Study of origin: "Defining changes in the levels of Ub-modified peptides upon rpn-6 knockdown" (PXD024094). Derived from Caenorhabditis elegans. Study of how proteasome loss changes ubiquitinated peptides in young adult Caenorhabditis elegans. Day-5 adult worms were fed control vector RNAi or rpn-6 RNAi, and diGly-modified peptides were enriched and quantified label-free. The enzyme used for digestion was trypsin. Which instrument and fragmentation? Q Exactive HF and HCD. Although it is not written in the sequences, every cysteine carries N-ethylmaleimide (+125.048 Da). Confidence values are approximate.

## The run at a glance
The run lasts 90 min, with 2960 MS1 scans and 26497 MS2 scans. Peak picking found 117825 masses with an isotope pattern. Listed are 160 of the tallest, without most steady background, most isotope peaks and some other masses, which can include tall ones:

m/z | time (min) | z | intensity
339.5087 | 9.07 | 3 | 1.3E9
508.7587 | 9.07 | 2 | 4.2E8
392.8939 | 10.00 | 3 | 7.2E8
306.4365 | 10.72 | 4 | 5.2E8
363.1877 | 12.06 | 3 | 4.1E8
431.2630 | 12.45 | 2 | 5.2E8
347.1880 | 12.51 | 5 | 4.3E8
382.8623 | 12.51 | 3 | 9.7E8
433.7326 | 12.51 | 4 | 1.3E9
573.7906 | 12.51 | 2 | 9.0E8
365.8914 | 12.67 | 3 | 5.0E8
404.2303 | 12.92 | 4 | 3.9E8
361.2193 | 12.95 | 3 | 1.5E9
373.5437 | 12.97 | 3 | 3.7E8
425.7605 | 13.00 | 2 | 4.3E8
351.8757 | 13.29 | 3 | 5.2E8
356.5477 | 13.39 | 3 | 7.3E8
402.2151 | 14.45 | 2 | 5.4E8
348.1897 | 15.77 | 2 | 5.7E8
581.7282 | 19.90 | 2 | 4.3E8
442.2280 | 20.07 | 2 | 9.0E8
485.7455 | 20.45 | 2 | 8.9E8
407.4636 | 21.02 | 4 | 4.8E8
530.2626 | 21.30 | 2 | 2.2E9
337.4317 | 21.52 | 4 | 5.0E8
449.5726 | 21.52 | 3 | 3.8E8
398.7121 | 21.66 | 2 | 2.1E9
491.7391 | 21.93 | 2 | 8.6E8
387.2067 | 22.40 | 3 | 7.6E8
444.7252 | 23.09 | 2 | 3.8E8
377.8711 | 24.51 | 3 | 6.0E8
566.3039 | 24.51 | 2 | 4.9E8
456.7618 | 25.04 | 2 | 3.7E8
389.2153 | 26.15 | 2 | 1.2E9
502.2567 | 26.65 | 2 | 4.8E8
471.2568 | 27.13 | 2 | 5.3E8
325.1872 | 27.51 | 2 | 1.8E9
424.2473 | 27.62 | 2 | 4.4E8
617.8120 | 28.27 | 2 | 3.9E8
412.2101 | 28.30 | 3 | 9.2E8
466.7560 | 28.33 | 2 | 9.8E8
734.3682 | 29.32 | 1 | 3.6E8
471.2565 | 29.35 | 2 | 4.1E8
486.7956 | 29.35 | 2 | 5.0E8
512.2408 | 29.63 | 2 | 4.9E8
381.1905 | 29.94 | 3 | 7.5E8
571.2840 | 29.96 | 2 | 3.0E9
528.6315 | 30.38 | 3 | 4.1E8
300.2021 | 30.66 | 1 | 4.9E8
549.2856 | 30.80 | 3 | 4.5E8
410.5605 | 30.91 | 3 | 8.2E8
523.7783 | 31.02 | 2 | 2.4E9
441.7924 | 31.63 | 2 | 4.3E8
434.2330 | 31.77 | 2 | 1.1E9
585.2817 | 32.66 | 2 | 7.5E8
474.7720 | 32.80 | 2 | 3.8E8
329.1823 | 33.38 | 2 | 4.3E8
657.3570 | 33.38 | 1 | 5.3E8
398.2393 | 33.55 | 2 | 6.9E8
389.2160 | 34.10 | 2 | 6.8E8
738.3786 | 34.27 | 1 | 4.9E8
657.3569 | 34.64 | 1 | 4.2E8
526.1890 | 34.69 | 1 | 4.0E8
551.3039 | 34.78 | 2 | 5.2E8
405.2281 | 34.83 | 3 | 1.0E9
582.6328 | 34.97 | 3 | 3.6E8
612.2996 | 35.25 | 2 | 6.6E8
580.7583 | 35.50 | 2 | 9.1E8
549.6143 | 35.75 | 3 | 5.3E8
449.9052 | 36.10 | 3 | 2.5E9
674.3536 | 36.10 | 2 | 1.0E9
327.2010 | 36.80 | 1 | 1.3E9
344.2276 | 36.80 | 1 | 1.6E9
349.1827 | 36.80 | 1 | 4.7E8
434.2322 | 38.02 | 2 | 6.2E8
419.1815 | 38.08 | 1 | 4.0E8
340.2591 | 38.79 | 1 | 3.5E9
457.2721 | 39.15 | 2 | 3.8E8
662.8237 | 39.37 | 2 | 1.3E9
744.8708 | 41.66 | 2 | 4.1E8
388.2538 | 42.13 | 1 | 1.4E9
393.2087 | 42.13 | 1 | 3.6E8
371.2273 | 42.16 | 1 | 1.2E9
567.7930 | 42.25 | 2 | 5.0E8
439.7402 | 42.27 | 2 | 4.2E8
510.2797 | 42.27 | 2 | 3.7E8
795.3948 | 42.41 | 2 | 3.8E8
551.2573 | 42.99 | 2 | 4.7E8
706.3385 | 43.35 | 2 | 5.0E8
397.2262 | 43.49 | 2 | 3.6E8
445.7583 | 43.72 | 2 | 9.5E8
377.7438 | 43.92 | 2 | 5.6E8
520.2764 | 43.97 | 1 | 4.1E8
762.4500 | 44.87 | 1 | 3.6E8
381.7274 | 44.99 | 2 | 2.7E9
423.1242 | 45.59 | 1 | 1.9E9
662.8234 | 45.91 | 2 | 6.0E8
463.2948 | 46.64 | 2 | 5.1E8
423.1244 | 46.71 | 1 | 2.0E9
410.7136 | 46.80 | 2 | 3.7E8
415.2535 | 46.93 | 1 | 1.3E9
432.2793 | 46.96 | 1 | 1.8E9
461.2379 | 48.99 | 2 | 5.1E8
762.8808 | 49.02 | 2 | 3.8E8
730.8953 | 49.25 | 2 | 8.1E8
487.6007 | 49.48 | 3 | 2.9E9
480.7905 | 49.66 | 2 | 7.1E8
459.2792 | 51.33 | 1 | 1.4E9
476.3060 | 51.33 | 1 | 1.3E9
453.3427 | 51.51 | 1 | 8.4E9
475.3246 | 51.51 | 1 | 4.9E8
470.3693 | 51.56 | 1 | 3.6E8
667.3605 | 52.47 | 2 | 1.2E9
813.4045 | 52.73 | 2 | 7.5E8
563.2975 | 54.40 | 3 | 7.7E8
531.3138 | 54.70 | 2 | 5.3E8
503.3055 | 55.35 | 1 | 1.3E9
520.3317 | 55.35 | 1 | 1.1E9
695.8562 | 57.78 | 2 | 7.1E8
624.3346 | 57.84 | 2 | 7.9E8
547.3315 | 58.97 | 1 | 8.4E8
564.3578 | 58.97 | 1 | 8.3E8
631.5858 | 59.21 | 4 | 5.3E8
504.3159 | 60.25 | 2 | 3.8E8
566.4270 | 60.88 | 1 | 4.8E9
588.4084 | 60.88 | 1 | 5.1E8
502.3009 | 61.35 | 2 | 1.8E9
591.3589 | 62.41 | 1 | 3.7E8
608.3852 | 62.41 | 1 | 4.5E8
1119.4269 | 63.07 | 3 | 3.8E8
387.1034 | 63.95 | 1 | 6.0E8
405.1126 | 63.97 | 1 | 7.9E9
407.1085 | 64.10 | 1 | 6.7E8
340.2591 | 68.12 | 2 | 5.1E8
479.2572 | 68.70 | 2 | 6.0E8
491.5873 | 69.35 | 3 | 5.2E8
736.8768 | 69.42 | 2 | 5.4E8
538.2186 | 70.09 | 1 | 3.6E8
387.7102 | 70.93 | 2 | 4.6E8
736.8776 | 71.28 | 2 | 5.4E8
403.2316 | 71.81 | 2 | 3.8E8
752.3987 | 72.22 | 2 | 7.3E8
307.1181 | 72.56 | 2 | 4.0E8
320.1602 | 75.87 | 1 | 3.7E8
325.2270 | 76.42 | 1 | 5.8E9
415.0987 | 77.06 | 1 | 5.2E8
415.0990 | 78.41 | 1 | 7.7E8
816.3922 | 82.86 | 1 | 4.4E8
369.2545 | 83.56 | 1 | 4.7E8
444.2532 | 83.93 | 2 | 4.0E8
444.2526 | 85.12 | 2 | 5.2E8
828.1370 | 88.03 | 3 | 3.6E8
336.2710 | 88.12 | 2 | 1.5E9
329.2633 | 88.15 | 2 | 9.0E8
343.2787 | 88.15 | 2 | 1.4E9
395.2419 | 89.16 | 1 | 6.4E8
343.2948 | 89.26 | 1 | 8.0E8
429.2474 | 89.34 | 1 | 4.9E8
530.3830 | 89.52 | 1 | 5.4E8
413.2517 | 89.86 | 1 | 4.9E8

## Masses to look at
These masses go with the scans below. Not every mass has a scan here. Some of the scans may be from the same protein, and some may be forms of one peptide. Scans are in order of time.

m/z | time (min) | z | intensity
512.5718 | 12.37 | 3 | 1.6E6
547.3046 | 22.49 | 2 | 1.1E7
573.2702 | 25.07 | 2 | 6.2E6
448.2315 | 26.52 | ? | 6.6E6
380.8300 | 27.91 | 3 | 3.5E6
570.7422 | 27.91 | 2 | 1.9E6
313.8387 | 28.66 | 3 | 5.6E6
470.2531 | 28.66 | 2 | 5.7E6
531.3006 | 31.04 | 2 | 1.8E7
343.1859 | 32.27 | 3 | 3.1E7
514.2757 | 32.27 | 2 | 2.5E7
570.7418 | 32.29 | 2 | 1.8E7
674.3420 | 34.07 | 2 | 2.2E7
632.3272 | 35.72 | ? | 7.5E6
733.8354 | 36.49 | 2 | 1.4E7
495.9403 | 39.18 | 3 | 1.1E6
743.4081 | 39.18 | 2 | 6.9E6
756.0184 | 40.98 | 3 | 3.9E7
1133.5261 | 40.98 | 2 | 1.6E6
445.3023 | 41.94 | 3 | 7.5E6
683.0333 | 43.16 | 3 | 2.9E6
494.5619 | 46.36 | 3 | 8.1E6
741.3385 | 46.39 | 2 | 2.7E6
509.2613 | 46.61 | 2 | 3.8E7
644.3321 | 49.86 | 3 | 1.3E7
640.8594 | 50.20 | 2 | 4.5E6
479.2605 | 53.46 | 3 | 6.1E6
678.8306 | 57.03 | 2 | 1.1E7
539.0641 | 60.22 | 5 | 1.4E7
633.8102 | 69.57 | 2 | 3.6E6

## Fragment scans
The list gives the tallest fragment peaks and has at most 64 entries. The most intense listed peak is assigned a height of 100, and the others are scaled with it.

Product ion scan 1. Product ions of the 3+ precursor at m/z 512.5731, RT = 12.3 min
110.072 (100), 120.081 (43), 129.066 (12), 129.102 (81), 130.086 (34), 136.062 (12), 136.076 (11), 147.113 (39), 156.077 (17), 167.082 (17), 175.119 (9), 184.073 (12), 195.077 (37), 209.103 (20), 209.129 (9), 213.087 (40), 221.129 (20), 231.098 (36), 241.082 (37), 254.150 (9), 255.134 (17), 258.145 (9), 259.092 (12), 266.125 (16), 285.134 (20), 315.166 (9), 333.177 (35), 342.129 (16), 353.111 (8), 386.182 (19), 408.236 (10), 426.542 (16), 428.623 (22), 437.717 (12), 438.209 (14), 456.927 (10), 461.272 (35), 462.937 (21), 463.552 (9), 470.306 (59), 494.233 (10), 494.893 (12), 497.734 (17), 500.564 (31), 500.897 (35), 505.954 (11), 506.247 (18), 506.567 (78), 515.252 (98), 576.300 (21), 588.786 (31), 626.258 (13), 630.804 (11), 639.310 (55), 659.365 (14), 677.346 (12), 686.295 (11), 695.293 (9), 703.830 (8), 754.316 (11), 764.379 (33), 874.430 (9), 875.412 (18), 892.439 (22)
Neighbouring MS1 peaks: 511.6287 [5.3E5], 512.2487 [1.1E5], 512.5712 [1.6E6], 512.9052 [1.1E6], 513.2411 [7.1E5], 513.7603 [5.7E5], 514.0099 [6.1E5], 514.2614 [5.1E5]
Annotation: 147.113 y1 +K; 333.177 y3 +GE; 461.272 y4 +K; 576.300 y5 +D; 677.346 y6 +T; 764.379 y7 +S; 892.439 y8 +Q; 515.252 y9²⁺ +H; 588.786 y10²⁺ +F; 639.310 y11²⁺ +T; 426.542 y11³⁺; 703.830 y12²⁺ +E; 259.092 b2 +EE; 695.293 b12²⁺; 129.102 y1-H2O; 130.086 y1-NH3; 258.145 y2-H2O; 315.166 y3-H2O; 874.430 y8-H2O; 875.412 y8-NH3; 437.717 y8-H2O²⁺; 438.209 y8-NH3²⁺; 506.247 y9-H2O²⁺; 241.082 b2-H2O; 342.129 b3-H2O; 626.258 b5-H2O; 754.316 b6-H2O; 686.295 b12-H2O²⁺; 231.098 a2; 506.567 parent-H2O³⁺; 266.125 internal HQ; 285.134 internal FH; 386.182 internal TFH; 110.072 imm. H; 120.081 imm. F
Assignment: EETFHQSTDKGEK
ID confidence: 99%
Could also be: none found
From: Fructose-bisphosphate aldolase 2 (aldo-2, P46563)

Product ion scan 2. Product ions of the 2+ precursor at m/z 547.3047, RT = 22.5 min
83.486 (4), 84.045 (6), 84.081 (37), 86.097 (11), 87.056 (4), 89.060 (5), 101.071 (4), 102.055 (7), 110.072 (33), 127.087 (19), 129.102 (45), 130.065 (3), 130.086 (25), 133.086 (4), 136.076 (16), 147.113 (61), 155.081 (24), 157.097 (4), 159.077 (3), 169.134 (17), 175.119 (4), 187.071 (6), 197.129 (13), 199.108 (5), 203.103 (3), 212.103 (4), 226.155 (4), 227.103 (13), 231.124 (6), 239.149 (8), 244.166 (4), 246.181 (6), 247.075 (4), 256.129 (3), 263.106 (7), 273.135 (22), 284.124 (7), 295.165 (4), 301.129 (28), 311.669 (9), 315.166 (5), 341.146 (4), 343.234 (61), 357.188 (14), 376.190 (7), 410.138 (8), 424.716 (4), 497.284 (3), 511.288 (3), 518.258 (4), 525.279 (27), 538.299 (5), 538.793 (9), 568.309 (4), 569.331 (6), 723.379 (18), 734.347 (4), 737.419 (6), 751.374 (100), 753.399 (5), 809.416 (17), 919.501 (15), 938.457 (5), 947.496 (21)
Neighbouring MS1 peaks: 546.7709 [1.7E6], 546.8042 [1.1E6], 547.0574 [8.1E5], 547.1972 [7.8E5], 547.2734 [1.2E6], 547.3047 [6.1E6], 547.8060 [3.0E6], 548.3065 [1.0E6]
Annotation: 147.113 y1 +K; 246.181 y2 +V; 343.234 y3 +P; 569.331 y5 +PE; 737.419 y7 +PA; 357.188 b3 +RAE; 525.279 b5 +PA; 311.669 b6²⁺ +P; 751.374 b7 +E; 376.190 b7²⁺; 424.716 b8²⁺ +P; 947.496 b9 +V; 129.102 y1-H2O; 130.086 y1-NH3; 734.347 b7-NH3; 497.284 a5; 723.379 a7; 919.501 a9; 538.299 parent-H2O²⁺; 538.793 parent-NH3²⁺; 169.134 internal PV-CO; 197.129 internal PV; 199.108 internal EP-CO; 227.103 internal EP; 84.045 imm. E-H2O; 84.081 imm. K-NH3; 102.055 imm. E
Assignment: RAEPAPEPVK
ID confidence: 98%
Could also be: none found
From: Eukaryotic translation initiation factor 3 30 kDa subunit (eif-3.j, Q9XWP7)

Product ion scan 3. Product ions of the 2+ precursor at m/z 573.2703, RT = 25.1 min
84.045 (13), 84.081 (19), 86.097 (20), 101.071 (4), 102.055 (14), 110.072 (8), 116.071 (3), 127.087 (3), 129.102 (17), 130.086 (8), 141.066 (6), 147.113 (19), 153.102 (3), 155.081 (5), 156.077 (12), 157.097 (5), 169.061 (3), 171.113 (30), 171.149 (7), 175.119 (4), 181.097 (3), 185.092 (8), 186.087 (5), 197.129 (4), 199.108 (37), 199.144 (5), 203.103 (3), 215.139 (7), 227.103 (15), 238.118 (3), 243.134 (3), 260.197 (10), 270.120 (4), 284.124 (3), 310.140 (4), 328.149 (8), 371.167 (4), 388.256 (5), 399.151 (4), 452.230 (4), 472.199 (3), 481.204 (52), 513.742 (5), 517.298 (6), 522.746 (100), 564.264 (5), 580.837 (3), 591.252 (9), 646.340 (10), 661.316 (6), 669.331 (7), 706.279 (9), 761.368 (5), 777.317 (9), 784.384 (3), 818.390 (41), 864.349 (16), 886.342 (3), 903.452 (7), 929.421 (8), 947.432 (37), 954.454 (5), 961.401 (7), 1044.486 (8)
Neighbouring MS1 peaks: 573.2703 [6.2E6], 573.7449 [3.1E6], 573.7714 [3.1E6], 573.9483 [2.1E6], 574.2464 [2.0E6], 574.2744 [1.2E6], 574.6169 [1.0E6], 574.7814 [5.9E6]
Annotation: 147.113 y1 +K; 260.197 y2 +L; 388.256 y3 +Q; 517.298 y4 +E; 646.340 y5 +E; 761.368 y6 +D; 818.390 y7 +G; 947.432 y8 +E; 1044.486 y9 +P; 522.746 y9²⁺; 199.108 b2 +TP; 328.149 b3 +E; 886.342 b8; 129.102 y1-H2O; 130.086 y1-NH3; 929.421 y8-H2O; 513.742 y9-H2O²⁺; 181.097 b2-H2O; 310.140 b3-H2O; 171.113 a2; 564.264 parent-H2O²⁺; 227.103 internal PE; 284.124 internal PEG; 399.151 internal PEGD; 84.045 imm. E-H2O; 84.081 imm. K-NH3; 86.097 imm. L/I; 101.071 imm. Q; 102.055 imm. E
Assignment: TPEGDEEQLK
ID confidence: 99%
Could also be: none found
From: Cathepsin L-like (cpl-1, O45734)

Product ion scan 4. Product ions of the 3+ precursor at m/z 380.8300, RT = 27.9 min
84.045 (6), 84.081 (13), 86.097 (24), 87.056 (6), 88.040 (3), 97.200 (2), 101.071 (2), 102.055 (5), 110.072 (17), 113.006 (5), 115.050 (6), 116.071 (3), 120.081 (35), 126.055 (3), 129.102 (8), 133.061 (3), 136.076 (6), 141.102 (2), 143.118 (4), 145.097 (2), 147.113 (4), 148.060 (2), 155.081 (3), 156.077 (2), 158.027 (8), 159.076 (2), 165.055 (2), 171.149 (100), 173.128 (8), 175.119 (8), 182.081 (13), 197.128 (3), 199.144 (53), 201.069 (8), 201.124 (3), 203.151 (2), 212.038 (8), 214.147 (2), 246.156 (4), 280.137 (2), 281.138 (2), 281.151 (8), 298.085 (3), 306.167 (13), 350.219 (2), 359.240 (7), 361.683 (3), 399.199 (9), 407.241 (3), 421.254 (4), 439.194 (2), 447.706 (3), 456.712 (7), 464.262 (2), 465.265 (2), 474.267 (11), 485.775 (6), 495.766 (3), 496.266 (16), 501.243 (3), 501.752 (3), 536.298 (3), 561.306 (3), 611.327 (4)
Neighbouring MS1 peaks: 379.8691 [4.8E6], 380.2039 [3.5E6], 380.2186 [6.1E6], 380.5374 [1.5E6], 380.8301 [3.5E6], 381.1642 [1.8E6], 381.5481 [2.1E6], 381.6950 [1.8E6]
Annotation: 175.119 y1 +R; 246.156 y2 +A; 359.240 y3 +L; 474.267 y4 +D; 611.327 y5 +H; 306.167 y5²⁺; 399.199 y7²⁺ +GE; 456.712 y8²⁺ +D; 361.683 y6-H2O²⁺; 447.706 y8-H2O²⁺; 201.069 a1; 84.045 imm. E-H2O; 86.097 imm. L/I; 88.040 imm. D; 102.055 imm. E; 110.072 imm. H
Assignment: CDGEHDLAR
ID confidence: 99%
Could also be: none found
From: Fructose-bisphosphate aldolase 2 (aldo-2, P46563)

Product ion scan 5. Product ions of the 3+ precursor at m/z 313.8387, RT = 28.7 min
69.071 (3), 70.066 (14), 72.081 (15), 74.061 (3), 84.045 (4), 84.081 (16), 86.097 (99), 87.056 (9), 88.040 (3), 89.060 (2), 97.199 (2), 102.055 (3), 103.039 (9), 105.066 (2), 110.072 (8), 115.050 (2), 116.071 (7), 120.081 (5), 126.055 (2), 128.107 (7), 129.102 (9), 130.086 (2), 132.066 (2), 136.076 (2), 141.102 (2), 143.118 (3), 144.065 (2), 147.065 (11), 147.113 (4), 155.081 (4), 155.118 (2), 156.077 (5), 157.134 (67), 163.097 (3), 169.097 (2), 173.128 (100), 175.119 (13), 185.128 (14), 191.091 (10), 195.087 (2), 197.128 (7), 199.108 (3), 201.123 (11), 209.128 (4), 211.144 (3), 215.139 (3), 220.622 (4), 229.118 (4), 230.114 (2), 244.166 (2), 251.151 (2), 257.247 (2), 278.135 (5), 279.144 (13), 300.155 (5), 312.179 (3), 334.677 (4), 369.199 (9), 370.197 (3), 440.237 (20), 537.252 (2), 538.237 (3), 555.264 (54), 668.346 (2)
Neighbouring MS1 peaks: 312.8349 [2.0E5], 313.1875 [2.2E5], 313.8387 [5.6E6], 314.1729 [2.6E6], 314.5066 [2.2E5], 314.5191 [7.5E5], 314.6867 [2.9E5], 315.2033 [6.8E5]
Annotation: 175.119 y1 +R; 312.179 y2 +H; 369.199 y3 +G; 440.237 y4 +A; 220.622 y4²⁺; 555.264 y5 +D; 278.135 y5²⁺; 668.346 y6 +I; 334.677 y6²⁺; 370.197 y7²⁺ +A; 201.123 b2 +SI; 537.252 y5-H2O; 538.237 y5-NH3; 173.128 a2; 244.166 a3; 157.134 internal IA-CO; 185.128 internal IA; 195.087 internal GH; 229.118 internal ID; 300.155 internal AID; 86.097 imm. L/I; 88.040 imm. D; 110.072 imm. H
Assignment: SIAIDAGHR
ID confidence: 99%
Could also be: none found
From: Cathepsin L-like (cpl-1, O45734)

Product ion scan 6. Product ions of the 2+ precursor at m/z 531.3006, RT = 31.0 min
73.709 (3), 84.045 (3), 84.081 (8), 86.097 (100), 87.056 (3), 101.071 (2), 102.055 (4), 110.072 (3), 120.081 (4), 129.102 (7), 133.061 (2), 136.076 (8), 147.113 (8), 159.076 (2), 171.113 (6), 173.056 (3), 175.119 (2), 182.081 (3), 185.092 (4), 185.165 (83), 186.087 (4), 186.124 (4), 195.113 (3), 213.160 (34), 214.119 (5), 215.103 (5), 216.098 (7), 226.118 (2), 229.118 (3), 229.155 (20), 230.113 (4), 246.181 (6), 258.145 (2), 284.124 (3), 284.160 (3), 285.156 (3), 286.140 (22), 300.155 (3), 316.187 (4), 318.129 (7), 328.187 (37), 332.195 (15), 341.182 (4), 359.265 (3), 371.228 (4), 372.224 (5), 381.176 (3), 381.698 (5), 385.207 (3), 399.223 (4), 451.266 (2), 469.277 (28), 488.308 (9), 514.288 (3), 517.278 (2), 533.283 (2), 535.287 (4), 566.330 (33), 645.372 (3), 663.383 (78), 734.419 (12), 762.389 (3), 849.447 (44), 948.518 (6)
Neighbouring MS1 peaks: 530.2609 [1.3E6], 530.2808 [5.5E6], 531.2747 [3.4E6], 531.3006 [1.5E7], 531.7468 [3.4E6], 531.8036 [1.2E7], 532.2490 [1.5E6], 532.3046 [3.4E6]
Annotation: 147.113 y1 +K; 372.224 y3 +PQ; 469.277 y4 +P; 566.330 y5 +P; 663.383 y6 +P; 332.195 y6²⁺; 734.419 y7 +A; 849.447 y8 +D; 948.518 y9 +V; 213.160 b2 +IV; 328.187 b3 +D; 399.223 b4 +A; 129.102 y1-H2O; 258.145 y2-NH3; 451.266 y4-H2O; 185.165 a2; 371.228 a4; 195.113 internal PP; 215.103 internal VD; 226.118 internal PQ; 284.124 internal DAP; 286.140 internal VDA; 381.176 internal DAPP; 517.278 internal PPPPQ; 84.045 imm. Q-NH3; 84.081 imm. K-NH3; 86.097 imm. L/I; 101.071 imm. Q
Assignment: IVDAPPPPQK
ID confidence: 90%
Could also be: none found
From: Eukaryotic translation initiation factor 3 30 kDa subunit (eif-3.j, Q9XWP7)

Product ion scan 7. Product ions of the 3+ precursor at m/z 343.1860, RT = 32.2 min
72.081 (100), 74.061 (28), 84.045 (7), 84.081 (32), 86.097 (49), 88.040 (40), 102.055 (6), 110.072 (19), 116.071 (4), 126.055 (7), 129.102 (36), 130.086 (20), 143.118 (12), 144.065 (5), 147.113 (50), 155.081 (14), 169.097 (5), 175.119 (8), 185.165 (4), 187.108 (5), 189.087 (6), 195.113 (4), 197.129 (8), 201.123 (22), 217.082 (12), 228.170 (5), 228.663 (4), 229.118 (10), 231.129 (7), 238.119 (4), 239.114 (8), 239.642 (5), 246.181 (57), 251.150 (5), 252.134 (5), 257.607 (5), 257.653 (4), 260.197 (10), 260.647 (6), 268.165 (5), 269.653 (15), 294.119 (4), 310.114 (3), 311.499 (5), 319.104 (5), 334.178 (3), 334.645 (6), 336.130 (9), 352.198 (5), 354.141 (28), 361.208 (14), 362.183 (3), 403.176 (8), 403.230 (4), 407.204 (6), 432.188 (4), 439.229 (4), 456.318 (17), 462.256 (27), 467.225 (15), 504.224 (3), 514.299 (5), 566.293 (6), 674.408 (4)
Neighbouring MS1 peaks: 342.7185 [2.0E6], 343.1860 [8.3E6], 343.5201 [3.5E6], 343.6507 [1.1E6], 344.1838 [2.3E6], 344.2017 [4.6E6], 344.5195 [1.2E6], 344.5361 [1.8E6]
Annotation: 147.113 y1 +K; 74.061 y1²⁺; 246.181 y2 +V; 361.208 y3 +D; 462.256 y4 +T; 674.408 y6 +LV; 217.082 b2 +DT; 354.141 b3 +H; 467.225 b4 +L; 566.293 b5 +V; 129.102 y1-H2O; 130.086 y1-NH3; 228.170 y2-H2O; 336.130 b3-H2O; 88.040 a1; 189.087 a2; 439.229 a4; 201.123 internal VT; 239.114 internal TH; 251.150 internal HL; 352.198 internal THL; 72.081 imm. V; 84.081 imm. K-NH3; 86.097 imm. L/I; 110.072 imm. H
Assignment: DTHLVTDVK
ID confidence: 99%
Could also be: none found
From: Cathepsin L-like (cpl-1, O45734)

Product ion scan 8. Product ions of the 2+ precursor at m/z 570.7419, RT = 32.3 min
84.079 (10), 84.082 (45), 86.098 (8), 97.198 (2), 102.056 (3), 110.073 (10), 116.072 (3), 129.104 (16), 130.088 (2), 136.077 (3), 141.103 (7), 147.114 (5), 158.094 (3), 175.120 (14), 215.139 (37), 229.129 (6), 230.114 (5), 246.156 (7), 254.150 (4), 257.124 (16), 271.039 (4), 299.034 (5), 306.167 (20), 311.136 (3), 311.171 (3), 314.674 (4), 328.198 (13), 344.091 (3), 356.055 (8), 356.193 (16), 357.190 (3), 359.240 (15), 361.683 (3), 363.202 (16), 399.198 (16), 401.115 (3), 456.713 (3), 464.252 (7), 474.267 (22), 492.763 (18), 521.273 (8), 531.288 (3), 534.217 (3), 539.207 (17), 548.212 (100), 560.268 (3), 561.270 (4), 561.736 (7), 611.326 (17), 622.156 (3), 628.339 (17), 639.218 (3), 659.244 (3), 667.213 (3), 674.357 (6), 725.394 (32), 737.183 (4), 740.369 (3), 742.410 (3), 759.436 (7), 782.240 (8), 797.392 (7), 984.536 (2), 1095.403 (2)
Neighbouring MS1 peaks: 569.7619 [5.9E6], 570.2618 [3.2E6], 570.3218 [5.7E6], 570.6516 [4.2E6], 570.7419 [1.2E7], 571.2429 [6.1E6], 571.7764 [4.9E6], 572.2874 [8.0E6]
The same neutral mass as scan 4, in a different charge state, but 4 min later. The peaks in common include that scan's y1, y2, y3, y4, y5, y5²⁺, y7²⁺ and y8²⁺.
Annotation: 175.120 y1 +R; 246.156 y2 +A; 359.240 y3 +L; 474.267 y4 +D; 611.326 y5 +H; 306.167 y5²⁺; 740.369 y6 +E; 797.392 y7 +G; 399.198 y7²⁺; 456.713 y8²⁺ +D; 344.091 b2 +CD; 401.115 b3 +G; 667.213 b5 +EH; 782.240 b6 +D; 158.094 y1-NH3; 229.129 y2-NH3; 361.683 y6-H2O²⁺; 639.218 a5; 561.736 parent-H2O²⁺; 86.098 imm. L/I; 102.056 imm. E; 110.073 imm. H
Assignment: CDGEHDLAR
ID confidence: 99%
Could also be: none found
From: Fructose-bisphosphate aldolase 2 (aldo-2, P46563)

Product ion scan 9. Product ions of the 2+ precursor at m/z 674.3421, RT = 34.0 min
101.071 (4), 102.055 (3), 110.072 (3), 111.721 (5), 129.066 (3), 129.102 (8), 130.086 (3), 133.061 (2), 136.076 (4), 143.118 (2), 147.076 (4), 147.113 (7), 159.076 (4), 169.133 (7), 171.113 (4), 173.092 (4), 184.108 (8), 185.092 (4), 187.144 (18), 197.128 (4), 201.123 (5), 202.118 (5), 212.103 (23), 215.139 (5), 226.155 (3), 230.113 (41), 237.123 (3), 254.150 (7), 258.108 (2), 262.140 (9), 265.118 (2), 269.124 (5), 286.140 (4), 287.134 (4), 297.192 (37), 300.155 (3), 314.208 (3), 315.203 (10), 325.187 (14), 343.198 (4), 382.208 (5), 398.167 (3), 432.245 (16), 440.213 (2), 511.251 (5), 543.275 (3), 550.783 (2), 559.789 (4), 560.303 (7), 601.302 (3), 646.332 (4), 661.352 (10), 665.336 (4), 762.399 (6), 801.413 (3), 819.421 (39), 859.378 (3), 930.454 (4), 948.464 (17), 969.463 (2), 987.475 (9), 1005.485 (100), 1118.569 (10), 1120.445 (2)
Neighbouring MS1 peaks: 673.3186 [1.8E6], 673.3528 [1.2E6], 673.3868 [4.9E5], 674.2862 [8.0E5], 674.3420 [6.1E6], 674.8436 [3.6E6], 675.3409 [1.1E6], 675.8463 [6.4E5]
Annotation: 147.113 y1 +K; 262.140 y2 +D; 432.245 y4 +GL; 560.303 y5 +Q; 661.352 y6 +T; 762.399 y7 +T; 819.421 y8 +G; 948.464 y9 +E; 1005.485 y10 +G; 1118.569 y11 +I; 559.789 y11²⁺; 129.066 b2 +AG; 230.113 b3 +T; 343.198 b4 +I; 129.102 y1-H2O; 130.086 y1-NH3; 543.275 y5-NH3; 801.413 y8-H2O; 930.454 y9-H2O; 987.475 y10-H2O; 550.783 y11-H2O²⁺; 601.302 y12-H2O²⁺; 212.103 b3-H2O; 325.187 b4-H2O; 382.208 b5-H2O; 511.251 b6-H2O; 101.071 a2; 202.118 a3; 315.203 a4; 665.336 parent-H2O²⁺; 143.118 internal IG-CO; 159.076 internal GT; 171.113 internal IG; 187.144 internal TI-CO; 197.128 internal TI-H2O; 215.139 internal TI; 269.124 internal TQG-H2O; 286.140 internal GLD; 287.134 internal TQG; 300.155 internal IGE; 102.055 imm. E
Assignment: AGTIGEGTTQGLDK
ID confidence: 99%
Could also be: none found
From: Fructose-bisphosphate aldolase 2 (aldo-2, P46563)

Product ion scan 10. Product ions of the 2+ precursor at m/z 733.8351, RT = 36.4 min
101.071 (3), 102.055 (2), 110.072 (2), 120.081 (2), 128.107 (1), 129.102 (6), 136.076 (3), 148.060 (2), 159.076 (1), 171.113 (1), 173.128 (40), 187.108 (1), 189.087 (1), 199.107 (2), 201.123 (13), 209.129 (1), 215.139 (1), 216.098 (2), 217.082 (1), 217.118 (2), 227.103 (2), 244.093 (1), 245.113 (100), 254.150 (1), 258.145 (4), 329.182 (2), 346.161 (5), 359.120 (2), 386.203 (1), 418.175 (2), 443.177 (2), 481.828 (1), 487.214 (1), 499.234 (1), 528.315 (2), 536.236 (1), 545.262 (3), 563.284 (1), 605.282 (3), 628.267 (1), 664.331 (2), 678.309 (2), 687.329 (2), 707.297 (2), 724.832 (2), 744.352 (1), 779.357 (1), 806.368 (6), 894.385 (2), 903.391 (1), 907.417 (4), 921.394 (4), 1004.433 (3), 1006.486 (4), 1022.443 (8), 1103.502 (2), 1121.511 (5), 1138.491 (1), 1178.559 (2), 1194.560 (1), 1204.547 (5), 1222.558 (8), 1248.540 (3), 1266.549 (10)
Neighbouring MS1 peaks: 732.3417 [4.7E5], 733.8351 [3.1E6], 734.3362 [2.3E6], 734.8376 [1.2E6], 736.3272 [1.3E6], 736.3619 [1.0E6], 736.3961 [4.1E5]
Annotation: 148.060 y1 +E; 245.113 y2 +P; 346.161 y3 +T; 1138.491 y10; 1266.549 y12 +GA; 201.123 b2 +TV; 258.145 b3 +G; 329.182 b4 +A; 687.329 b7 +DDK; 744.352 b8 +G; 907.417 b9 +Y; 1006.486 b10 +V; 1121.511 b11 +D; 1222.558 b12 +T; 227.103 y2-H2O; 443.177 y4-H2O; 1248.540 y12-H2O; 1103.502 b11-H2O; 1204.547 b12-H2O; 173.128 a2; 1194.560 a12; 724.832 parent-H2O²⁺; 171.113 internal TP-CO; 189.087 internal DT-CO; 199.107 internal TP; 217.082 internal DT; 244.093 internal GAD; 359.120 internal GADD; 102.055 imm. E; 136.076 imm. Y
Assignment: TVGADDKGYVDTPE
ID confidence: 99%
Could also be: none found
From: Cathepsin L-like (cpl-1, O45734)

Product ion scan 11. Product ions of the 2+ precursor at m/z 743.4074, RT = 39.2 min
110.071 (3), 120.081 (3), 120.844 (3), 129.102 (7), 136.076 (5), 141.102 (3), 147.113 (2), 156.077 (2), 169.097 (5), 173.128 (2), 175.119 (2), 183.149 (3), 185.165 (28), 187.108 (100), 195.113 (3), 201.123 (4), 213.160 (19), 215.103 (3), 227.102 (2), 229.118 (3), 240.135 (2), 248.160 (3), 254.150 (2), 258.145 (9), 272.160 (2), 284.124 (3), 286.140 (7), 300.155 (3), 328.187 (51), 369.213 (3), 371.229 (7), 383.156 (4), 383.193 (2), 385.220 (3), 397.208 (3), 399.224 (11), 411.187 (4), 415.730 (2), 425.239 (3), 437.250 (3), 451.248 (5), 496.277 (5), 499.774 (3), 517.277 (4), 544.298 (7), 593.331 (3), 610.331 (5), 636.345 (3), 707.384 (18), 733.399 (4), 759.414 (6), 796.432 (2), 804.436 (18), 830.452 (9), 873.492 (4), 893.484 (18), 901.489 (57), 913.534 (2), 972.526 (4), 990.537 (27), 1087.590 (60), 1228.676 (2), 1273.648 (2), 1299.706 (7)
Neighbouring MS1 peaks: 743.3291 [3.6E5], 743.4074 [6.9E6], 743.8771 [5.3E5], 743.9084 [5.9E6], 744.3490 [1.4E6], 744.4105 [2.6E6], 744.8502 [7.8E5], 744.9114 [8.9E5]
Relative to scan 6, this peptide measures about 424.21 Da heavier. The peaks in common include scan 6's b2, b3 and b4. Moved by the same mass, divided by the ion's charge: that scan's y3 to 796.432 (y7 here), y4 to 893.484 (y8 here), y5 to 990.537 (y9 here), y6 to 1087.590 (y10 here), y6²⁺ to 544.298 (y10²⁺ here).
Annotation: 187.108 y2 +PA; 258.145 y3 +A; 796.432 y7; 893.484 y8 +P; 990.537 y9 +P; 1087.590 y10 +P; 544.298 y10²⁺; 1273.648 y12 +DA; 213.160 b2 +IV; 328.187 b3 +D; 399.224 b4 +A; 496.277 b5 +P; 593.331 b6 +P; 1228.676 b11; 1299.706 b12 +A; 169.097 y2-H2O; 240.135 y3-H2O; 185.165 a2; 371.229 a4; 195.113 internal PP; 215.103 internal VD; 284.124 internal DAP; 286.140 internal VDA; 383.193 internal VDAP; 385.220 internal K(gg)AA; 517.277 internal PPPPQ; 610.331 internal PQK(gg)AA; 636.345 internal PPQK(gg)A; 707.384 internal PPQK(gg)AA; 733.399 internal PPPQK(gg)A; 759.414 internal PPPPQK(gg)
Assignment: IVDAPPPPQK(gg)AAPA
ID confidence: 99%
Could also be: none found
From: Eukaryotic translation initiation factor 3 30 kDa subunit (eif-3.j, Q9XWP7)

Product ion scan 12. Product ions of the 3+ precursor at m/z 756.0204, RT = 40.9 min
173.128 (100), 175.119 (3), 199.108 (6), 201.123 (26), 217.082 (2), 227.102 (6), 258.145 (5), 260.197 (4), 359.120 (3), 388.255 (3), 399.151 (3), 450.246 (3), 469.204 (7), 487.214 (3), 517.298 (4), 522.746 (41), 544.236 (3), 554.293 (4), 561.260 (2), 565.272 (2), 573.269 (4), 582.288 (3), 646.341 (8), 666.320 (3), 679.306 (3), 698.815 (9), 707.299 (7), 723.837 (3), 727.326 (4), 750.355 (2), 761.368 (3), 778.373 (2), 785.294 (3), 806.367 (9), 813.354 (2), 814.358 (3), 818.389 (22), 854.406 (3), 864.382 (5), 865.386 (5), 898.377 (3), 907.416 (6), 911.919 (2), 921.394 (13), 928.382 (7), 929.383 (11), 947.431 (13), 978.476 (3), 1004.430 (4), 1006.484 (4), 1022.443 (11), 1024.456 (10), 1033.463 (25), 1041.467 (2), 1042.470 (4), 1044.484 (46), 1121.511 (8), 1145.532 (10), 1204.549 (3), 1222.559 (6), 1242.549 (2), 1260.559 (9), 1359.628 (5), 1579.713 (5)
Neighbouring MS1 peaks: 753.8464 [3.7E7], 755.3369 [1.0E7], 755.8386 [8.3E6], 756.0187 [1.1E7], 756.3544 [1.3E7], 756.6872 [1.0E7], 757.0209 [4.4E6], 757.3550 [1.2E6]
Compared with scan 10, the neutral mass is about 799.38 Da heavier. Recurring here: that scan's b2, b3, b9, b10, b11 and b12. Shifted by that mass: that scan's y1 to 947.431 (y8 here), y2 to 1044.484 (y9 here), y3 to 1145.532 (y10 here).
Annotation: 260.197 y2 +LK; 388.255 y3 +Q; 517.298 y4 +E; 646.341 y5 +E; 761.368 y6 +D; 818.389 y7 +G; 947.431 y8 +E; 1044.484 y9 +P; 522.746 y9²⁺; 1145.532 y10 +T; 573.269 y10²⁺; 1260.559 y11 +D; 1359.628 y12 +V; 1579.713 y14 +GY; 854.406 y15²⁺ +K; 911.919 y16²⁺ +D; 1033.463 y19²⁺ +GAD; 201.123 b2 +TV; 258.145 b3 +G; 907.416 b9; 1006.484 b10 +V; 1121.511 b11 +D; 561.260 b11²⁺; 1222.559 b12 +T; 1242.549 y11-H2O; 1024.456 y19-H2O²⁺; 727.326 b8-NH3; 1204.549 b12-H2O; 173.128 a2; 199.108 internal TP; 217.082 internal DT; 227.102 internal PE; 359.120 internal GADD; 399.151 internal PEGD
Assignment: TVGADDKGYVDTPEGDEEQLK
ID confidence: 99%
Could also be: none found
From: Cathepsin L-like (cpl-1, O45734)

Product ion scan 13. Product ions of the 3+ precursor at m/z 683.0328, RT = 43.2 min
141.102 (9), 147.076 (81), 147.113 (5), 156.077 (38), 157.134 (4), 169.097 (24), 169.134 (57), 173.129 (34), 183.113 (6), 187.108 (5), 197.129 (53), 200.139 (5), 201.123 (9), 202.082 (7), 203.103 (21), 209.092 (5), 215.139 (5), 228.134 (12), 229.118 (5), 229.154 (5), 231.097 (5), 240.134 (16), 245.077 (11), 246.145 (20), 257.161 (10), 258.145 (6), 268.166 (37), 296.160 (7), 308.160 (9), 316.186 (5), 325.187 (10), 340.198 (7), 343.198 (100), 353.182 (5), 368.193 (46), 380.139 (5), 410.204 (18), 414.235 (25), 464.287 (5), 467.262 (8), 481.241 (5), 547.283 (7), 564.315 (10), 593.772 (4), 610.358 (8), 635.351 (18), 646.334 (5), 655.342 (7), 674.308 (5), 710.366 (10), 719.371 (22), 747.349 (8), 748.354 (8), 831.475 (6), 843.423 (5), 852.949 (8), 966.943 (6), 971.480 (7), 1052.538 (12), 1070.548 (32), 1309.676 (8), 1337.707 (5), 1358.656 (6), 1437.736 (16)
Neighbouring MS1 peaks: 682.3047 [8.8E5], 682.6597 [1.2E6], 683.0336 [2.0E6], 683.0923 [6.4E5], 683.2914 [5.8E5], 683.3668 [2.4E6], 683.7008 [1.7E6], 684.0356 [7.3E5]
Annotation: 147.076 y1 +Q; 246.145 y2 +V; 343.198 y3 +P; 414.235 y4 +A; 610.358 y6 +PV; 843.423 b6; 971.480 b7 +Q; 1070.548 b8 +V; 1309.676 b11 +PAA; 655.342 b11²⁺; 1437.736 b12 +Q; 719.371 b12²⁺; 852.949 b15²⁺ +PVA; 228.134 y2-H2O; 229.118 y2-NH3; 325.187 y3-H2O; 1052.538 b8-H2O; 646.334 b11-H2O²⁺; 710.366 b12-H2O²⁺; 231.097 a2; 240.134 internal PAA; 268.166 internal VPA; 368.193 internal PAAQ; 464.287 internal PVAPV; 564.315 internal PAAQPV
Assignment: EEK(gg)KDVQVPAAQPVAPVQ
ID confidence: 55%
Could also be: EEKK(gg)DVQVPAAQPVAPVQ [45%]
Same sequence; the site is what is uncertain.
From: Small ribosomal subunit protein uS3 (rps-3, P48152)

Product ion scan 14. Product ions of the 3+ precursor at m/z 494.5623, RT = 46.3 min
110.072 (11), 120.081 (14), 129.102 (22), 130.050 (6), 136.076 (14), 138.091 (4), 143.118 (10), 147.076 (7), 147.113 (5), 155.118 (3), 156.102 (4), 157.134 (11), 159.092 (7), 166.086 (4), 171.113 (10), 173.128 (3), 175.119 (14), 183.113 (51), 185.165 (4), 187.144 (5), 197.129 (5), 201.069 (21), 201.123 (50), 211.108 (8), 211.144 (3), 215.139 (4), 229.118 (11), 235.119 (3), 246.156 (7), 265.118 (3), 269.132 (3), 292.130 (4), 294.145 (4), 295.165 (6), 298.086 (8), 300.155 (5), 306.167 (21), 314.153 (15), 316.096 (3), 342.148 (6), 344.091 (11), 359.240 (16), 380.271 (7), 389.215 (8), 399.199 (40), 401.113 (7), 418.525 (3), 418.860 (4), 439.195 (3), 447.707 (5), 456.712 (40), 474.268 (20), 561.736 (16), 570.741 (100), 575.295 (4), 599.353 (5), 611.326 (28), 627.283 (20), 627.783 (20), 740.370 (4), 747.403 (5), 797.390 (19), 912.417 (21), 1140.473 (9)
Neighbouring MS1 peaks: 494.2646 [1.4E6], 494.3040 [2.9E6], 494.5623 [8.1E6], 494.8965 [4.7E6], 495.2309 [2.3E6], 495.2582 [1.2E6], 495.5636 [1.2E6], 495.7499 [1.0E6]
Relative to scan 8, this peptide measures about 341.20 Da heavier. Recurring here: scan 8's y3, y4, y5, y5²⁺, y6, y7, y7²⁺ and y8²⁺.
Annotation: 175.119 y1 +R; 246.156 y2 +A; 359.240 y3 +L; 474.268 y4 +D; 611.326 y5 +H; 306.167 y5²⁺; 740.370 y6 +E; 797.390 y7 +G; 399.199 y7²⁺; 912.417 y8 +D; 456.712 y8²⁺; 1140.473 y9 +C; 570.741 y9²⁺; 627.283 y10²⁺ +L; 418.525 y10³⁺; 229.118 b2 +EV; 447.707 y8-H2O²⁺; 561.736 y9-H2O²⁺; 211.108 b2-H2O; 201.123 a2; 300.155 internal DLA; 314.153 internal LC-CO; 316.096 internal CD-CO; 342.148 internal LC; 344.091 internal CD; 401.113 internal CDG; 110.072 imm. H; 418.860 y10³⁺+i; 627.783 y10²⁺+i
Assignment: EVLCDGEHDLAR
ID confidence: 99%
Could also be: none found
From: Fructose-bisphosphate aldolase 2 (aldo-2, P46563)

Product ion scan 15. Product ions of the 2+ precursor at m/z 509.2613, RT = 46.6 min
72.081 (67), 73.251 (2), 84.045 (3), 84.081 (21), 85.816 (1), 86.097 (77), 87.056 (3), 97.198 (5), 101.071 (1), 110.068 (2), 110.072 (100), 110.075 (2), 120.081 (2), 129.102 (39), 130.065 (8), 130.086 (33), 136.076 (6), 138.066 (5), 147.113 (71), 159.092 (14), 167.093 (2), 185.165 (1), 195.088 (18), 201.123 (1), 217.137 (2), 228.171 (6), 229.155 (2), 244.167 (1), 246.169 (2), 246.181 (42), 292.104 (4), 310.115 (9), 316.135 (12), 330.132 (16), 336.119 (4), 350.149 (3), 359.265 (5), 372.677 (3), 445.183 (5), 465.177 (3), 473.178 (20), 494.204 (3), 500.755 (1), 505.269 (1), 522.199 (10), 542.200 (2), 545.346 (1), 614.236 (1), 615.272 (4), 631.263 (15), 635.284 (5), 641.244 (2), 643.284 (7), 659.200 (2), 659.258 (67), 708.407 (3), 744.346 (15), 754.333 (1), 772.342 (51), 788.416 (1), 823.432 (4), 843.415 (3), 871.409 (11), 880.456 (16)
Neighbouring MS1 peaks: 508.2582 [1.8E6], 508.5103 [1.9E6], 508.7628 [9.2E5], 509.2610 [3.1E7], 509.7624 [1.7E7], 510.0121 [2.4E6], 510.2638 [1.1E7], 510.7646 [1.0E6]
Annotation: 147.113 y1 +K; 246.181 y2 +V; 359.265 y3 +I; 545.346 y4 +W; 708.407 y5 +Y; 823.432 y6 +D; 880.456 y7 +G; 195.088 b2 +HG; 310.115 b3 +D; 473.178 b4 +Y; 659.258 b5 +W; 330.132 b5²⁺; 772.342 b6 +I; 871.409 b7 +V; 129.102 y1-H2O; 130.086 y1-NH3; 228.171 y2-H2O; 229.155 y2-NH3; 292.104 b3-H2O; 641.244 b5-H2O; 754.333 b6-H2O; 167.093 a2; 445.183 a4; 631.263 a5; 744.346 a6; 843.415 a7; 336.119 internal GDY; 350.149 internal YW; 465.177 internal DYW; 522.199 internal GDYW; 72.081 imm. V; 84.081 imm. K-NH3; 86.097 imm. L/I; 110.072 imm. H; 136.076 imm. Y; 159.092 imm. W
Assignment: HGDYWIVK
ID confidence: 99%
Could also be: none found
From: Cathepsin L-like (cpl-1, O45734)

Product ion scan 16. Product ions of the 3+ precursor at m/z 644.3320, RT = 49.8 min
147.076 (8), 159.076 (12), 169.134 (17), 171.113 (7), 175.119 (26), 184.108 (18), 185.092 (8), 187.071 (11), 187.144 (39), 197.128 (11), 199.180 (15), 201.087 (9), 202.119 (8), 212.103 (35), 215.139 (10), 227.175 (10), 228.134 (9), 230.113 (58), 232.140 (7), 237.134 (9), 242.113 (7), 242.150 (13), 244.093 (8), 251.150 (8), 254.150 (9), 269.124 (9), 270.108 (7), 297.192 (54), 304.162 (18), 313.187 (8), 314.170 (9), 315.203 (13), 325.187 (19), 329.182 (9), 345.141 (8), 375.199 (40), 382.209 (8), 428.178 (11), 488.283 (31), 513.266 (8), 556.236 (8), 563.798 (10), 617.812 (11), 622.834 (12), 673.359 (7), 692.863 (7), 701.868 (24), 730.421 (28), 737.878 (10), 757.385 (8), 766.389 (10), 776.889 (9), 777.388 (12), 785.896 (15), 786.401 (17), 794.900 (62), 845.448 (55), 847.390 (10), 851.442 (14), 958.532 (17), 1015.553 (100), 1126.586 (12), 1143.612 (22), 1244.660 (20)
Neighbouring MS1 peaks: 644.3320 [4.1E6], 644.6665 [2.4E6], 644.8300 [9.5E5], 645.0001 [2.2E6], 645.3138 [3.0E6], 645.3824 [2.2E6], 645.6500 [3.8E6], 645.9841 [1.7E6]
Relative to scan 9, this peptide measures about 583.30 Da heavier. Shared peaks include that scan's b3. Shifted by that mass: that scan's y1 to 730.421 (y5 here), y2 to 845.448 (y6 here), y4 to 1015.553 (y8 here), y5 to 1143.612 (y9 here), y6 to 1244.660 (y10 here).
Annotation: 175.119 y1 +R; 304.162 y2 +E; 375.199 y3 +A; 488.283 y4 +L; 730.421 y5 +K(gg); 845.448 y6 +D; 958.532 y7 +L; 1015.553 y8 +G; 1143.612 y9 +Q; 1244.660 y10 +T; 622.834 y10²⁺; 673.359 y11²⁺ +T; 701.868 y12²⁺ +G; 766.389 y13²⁺ +E; 794.900 y14²⁺ +G; 851.442 y15²⁺ +I; 230.113 b3 +AGT; 1126.586 y9-NH3; 563.798 y9-NH3²⁺; 692.863 y12-H2O²⁺; 757.385 y13-H2O²⁺; 785.896 y14-H2O²⁺; 212.103 b3-H2O; 325.187 b4-H2O; 382.209 b5-H2O; 202.119 a3; 159.076 internal GT; 171.113 internal IG; 187.071 internal GE; 187.144 internal TI-CO; 197.128 internal TI-H2O; 201.087 internal AE; 215.139 internal TI; 244.093 internal GEG; 314.170 internal LAE; 329.182 internal GTIG; 345.141 internal GEGT; 786.401 y14-H2O²⁺+i
Assignment: AGTIGEGTTQGLDK(gg)LAER
ID confidence: 99%
Could also be: none found
From: Fructose-bisphosphate aldolase 2 (aldo-2, P46563)

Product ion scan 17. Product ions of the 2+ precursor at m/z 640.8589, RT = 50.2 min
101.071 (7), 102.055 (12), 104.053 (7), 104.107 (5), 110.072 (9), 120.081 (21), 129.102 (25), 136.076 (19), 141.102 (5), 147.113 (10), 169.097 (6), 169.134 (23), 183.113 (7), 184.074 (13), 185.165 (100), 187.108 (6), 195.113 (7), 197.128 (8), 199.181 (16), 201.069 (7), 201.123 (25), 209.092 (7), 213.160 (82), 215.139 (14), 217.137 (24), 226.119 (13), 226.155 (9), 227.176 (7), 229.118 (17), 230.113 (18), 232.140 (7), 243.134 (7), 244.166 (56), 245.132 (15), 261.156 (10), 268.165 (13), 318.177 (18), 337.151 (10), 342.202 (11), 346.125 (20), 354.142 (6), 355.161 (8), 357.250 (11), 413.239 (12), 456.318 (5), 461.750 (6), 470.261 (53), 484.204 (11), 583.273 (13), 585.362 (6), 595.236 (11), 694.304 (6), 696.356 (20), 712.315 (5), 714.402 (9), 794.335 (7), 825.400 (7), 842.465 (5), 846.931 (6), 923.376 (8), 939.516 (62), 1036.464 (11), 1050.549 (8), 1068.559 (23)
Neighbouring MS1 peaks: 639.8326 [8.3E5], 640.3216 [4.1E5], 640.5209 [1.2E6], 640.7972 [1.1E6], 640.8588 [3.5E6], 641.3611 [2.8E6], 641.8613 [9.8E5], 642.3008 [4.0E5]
Annotation: 147.113 y1 +K; 244.166 y2 +P; 357.250 y3 +L; 456.318 y4 +V; 585.362 y5 +E; 714.402 y6 +E; 842.465 y7 +Q; 939.516 y8 +P; 470.261 y8²⁺; 1068.559 y9 +E; 213.160 b2 +IV; 342.202 b3 +E; 696.356 b6 +PQE; 825.400 b7 +E; 129.102 y1-H2O; 226.155 y2-H2O; 461.750 y8-NH3²⁺; 1050.549 y9-H2O; 185.165 a2; 201.123 internal VE-CO; 226.119 internal PQ; 229.118 internal VE; 337.151 internal EPQ-H2O; 355.161 internal EPQ; 484.204 internal EPQE; 583.273 internal PQEEV; 101.071 imm. Q; 102.055 imm. E
Assignment: IVEPQEEVLPK
ID confidence: 99%
Could also be: none found
From: Small ribosomal subunit protein uS3 (rps-3, P48152)

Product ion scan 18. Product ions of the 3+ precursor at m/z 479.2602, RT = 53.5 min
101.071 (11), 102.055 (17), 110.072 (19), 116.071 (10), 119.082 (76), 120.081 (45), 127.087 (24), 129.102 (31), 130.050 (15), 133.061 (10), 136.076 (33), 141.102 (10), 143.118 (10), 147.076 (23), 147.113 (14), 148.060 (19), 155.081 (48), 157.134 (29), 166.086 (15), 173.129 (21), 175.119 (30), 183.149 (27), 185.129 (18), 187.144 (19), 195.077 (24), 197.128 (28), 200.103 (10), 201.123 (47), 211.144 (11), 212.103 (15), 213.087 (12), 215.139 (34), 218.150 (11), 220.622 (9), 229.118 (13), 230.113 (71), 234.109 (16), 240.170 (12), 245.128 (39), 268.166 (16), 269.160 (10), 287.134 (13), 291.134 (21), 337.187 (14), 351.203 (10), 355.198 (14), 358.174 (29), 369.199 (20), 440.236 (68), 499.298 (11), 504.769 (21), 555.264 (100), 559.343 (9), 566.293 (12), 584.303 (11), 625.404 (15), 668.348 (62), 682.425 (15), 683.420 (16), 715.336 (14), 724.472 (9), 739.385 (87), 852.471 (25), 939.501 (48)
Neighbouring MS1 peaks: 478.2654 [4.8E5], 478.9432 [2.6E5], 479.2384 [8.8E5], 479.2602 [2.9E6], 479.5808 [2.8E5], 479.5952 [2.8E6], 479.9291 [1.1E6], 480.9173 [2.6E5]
Against scan 5, the neutral mass is about 496.26 Da heavier. Shared peaks include scan 5's y1, y3, y4, y4²⁺, y5 and y6.
Annotation: 175.119 y1 +R; 369.199 y3 +GH; 440.236 y4 +A; 220.622 y4²⁺; 555.264 y5 +D; 668.348 y6 +I; 739.385 y7 +A; 852.471 y8 +I; 939.501 y9 +S; 230.113 b2 +TQ; 287.134 b3 +G; 584.303 b6 +PIS; 212.103 b2-H2O; 213.087 b2-NH3; 566.293 b6-H2O; 268.166 internal GPI; 355.198 internal GPIS; 101.071 imm. Q; 110.072 imm. H
Assignment: TQGPISIAIDAGHR
ID confidence: 99%
Could also be: none found
From: Cathepsin L-like (cpl-1, O45734)

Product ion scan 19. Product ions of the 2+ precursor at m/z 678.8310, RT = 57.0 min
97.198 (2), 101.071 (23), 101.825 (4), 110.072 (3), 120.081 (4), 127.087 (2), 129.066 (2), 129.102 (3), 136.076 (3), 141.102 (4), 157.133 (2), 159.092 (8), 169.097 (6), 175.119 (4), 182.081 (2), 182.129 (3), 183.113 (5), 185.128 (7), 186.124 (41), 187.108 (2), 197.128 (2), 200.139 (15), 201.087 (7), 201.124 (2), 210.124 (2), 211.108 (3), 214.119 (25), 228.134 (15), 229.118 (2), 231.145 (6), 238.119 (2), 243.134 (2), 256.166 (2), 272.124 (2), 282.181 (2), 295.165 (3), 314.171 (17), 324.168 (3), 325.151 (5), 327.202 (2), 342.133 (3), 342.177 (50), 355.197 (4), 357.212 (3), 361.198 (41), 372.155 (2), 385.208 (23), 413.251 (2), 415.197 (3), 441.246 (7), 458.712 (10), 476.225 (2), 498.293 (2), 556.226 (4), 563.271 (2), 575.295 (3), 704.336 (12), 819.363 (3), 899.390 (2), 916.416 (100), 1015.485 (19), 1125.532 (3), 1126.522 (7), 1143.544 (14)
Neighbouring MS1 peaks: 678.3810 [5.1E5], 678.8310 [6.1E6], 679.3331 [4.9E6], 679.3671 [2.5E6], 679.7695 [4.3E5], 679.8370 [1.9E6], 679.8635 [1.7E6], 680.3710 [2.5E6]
Annotation: 175.119 y1 +R; 361.198 y2 +W; 476.225 y3 +D; 575.295 y4 +V; 704.336 y5 +E; 819.363 y6 +D; 916.416 y7 +P; 458.712 y7²⁺; 1015.485 y8 +V; 1143.544 y9 +Q; 214.119 b2 +NV; 342.177 b3 +Q; 441.246 b4 +V; 899.390 y7-NH3; 1125.532 y9-H2O; 1126.522 y9-NH3; 563.271 y9-H2O²⁺; 324.168 b3-H2O; 325.151 b3-NH3; 186.124 a2; 413.251 a4; 197.128 internal VP; 200.139 internal VQ-CO; 201.124 internal EV-CO; 211.108 internal EV-H2O; 228.134 internal VQ; 229.118 internal EV; 327.202 internal VQV; 556.226 internal PDEVD; 101.071 imm. Q; 159.092 imm. W
Assignment: NVQVPDEVDWR
ID confidence: 99%
Could also be: none found
From: Cathepsin L-like (cpl-1, O45734)

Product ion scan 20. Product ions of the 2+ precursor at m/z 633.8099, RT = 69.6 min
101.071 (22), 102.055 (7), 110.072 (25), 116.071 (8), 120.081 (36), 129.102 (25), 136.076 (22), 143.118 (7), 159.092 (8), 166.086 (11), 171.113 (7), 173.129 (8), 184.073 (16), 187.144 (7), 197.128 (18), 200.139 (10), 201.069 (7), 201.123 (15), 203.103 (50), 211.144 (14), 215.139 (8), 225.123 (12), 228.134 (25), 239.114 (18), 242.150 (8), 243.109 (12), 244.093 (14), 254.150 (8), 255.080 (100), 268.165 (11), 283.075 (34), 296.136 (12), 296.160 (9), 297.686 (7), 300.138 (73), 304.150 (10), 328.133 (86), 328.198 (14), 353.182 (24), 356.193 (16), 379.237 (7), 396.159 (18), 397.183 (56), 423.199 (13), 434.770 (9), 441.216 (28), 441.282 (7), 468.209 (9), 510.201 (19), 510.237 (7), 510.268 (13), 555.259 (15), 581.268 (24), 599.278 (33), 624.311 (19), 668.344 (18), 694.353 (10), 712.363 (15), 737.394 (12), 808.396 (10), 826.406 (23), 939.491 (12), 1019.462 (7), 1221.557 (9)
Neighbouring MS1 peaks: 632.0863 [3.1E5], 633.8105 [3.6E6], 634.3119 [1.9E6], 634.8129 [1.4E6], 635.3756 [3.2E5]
Annotation: 203.103 y2 +PS; 304.150 y3 +T; 599.278 y6 +GTH; 712.363 y7 +I; 939.491 y9 +LN; 328.133 b2 +CV; 441.216 b3 +L; 555.259 b4 +N; 668.344 b5 +I; 826.406 b7 +GT; 423.199 y4-H2O; 581.268 y6-H2O; 694.353 y7-H2O; 808.396 b7-H2O; 201.069 a1; 296.136 internal GTH; 397.183 internal GTHT; 110.072 imm. H
Assignment: CVLNIGTHTPS
ID confidence: 99%
Could also be: none found
From: Fructose-bisphosphate aldolase 2 (aldo-2, P46563)

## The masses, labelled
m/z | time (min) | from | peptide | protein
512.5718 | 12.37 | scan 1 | EETFHQSTDKGEK | aldo-2
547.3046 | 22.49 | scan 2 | RAEPAPEPVK | eif-3.j
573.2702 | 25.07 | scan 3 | TPEGDEEQLK | cpl-1
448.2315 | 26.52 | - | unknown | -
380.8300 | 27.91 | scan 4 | CDGEHDLAR | aldo-2
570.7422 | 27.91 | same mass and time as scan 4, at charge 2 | CDGEHDLAR | aldo-2
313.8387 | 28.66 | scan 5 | SIAIDAGHR | cpl-1
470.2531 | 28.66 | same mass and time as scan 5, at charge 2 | SIAIDAGHR | cpl-1
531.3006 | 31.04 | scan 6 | IVDAPPPPQK | eif-3.j
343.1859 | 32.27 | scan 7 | DTHLVTDVK | cpl-1
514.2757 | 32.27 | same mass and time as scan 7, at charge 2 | DTHLVTDVK | cpl-1
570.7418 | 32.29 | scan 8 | CDGEHDLAR | aldo-2
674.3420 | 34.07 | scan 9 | AGTIGEGTTQGLDK | aldo-2
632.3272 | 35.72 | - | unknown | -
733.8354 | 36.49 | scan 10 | TVGADDKGYVDTPE | cpl-1
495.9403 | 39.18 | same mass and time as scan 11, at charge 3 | IVDAPPPPQK(gg)AAPA | eif-3.j
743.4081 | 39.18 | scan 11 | IVDAPPPPQK(gg)AAPA | eif-3.j
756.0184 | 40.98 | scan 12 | TVGADDKGYVDTPEGDEEQLK | cpl-1
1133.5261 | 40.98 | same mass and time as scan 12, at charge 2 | TVGADDKGYVDTPEGDEEQLK | cpl-1
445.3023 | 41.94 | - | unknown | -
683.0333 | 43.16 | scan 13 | EEK(gg)KDVQVPAAQPVAPVQ (site uncertain) | rps-3
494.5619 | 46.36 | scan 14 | EVLCDGEHDLAR | aldo-2
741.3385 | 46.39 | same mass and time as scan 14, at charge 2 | EVLCDGEHDLAR | aldo-2
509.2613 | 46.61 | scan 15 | HGDYWIVK | cpl-1
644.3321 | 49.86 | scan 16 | AGTIGEGTTQGLDK(gg)LAER | aldo-2
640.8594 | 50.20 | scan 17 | IVEPQEEVLPK | rps-3
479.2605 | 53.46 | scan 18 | TQGPISIAIDAGHR | cpl-1
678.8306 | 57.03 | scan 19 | NVQVPDEVDWR | cpl-1
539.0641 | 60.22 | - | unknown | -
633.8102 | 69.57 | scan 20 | CVLNIGTHTPS | aldo-2

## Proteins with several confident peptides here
- Scans 1, 4, 8, 9, 14, 16 and 20: 6 peptides of Fructose-bisphosphate aldolase 2 (aldo-2, P46563). These scans cover residues 84-96, 120-137, 153-163 and 193-204 of its 366 residues.
- Scans 2, 6 and 11: 3 peptides of Eukaryotic translation initiation factor 3 30 kDa subunit (eif-3.j, Q9XWP7). These scans cover residues 18-41 of its 212 residues.
- Scans 3, 5, 7, 10, 12, 15, 18 and 19: 8 peptides of Cathepsin L-like (cpl-1, O45734). These scans cover residues 117-136, 223-243, 248-261 and 296-303 of its 337 residues.
- Scans 13 and 17: 2 peptides of Small ribosomal subunit protein uS3 (rps-3, P48152). These scans cover residues 212-222 and 230-247 of its 247 residues.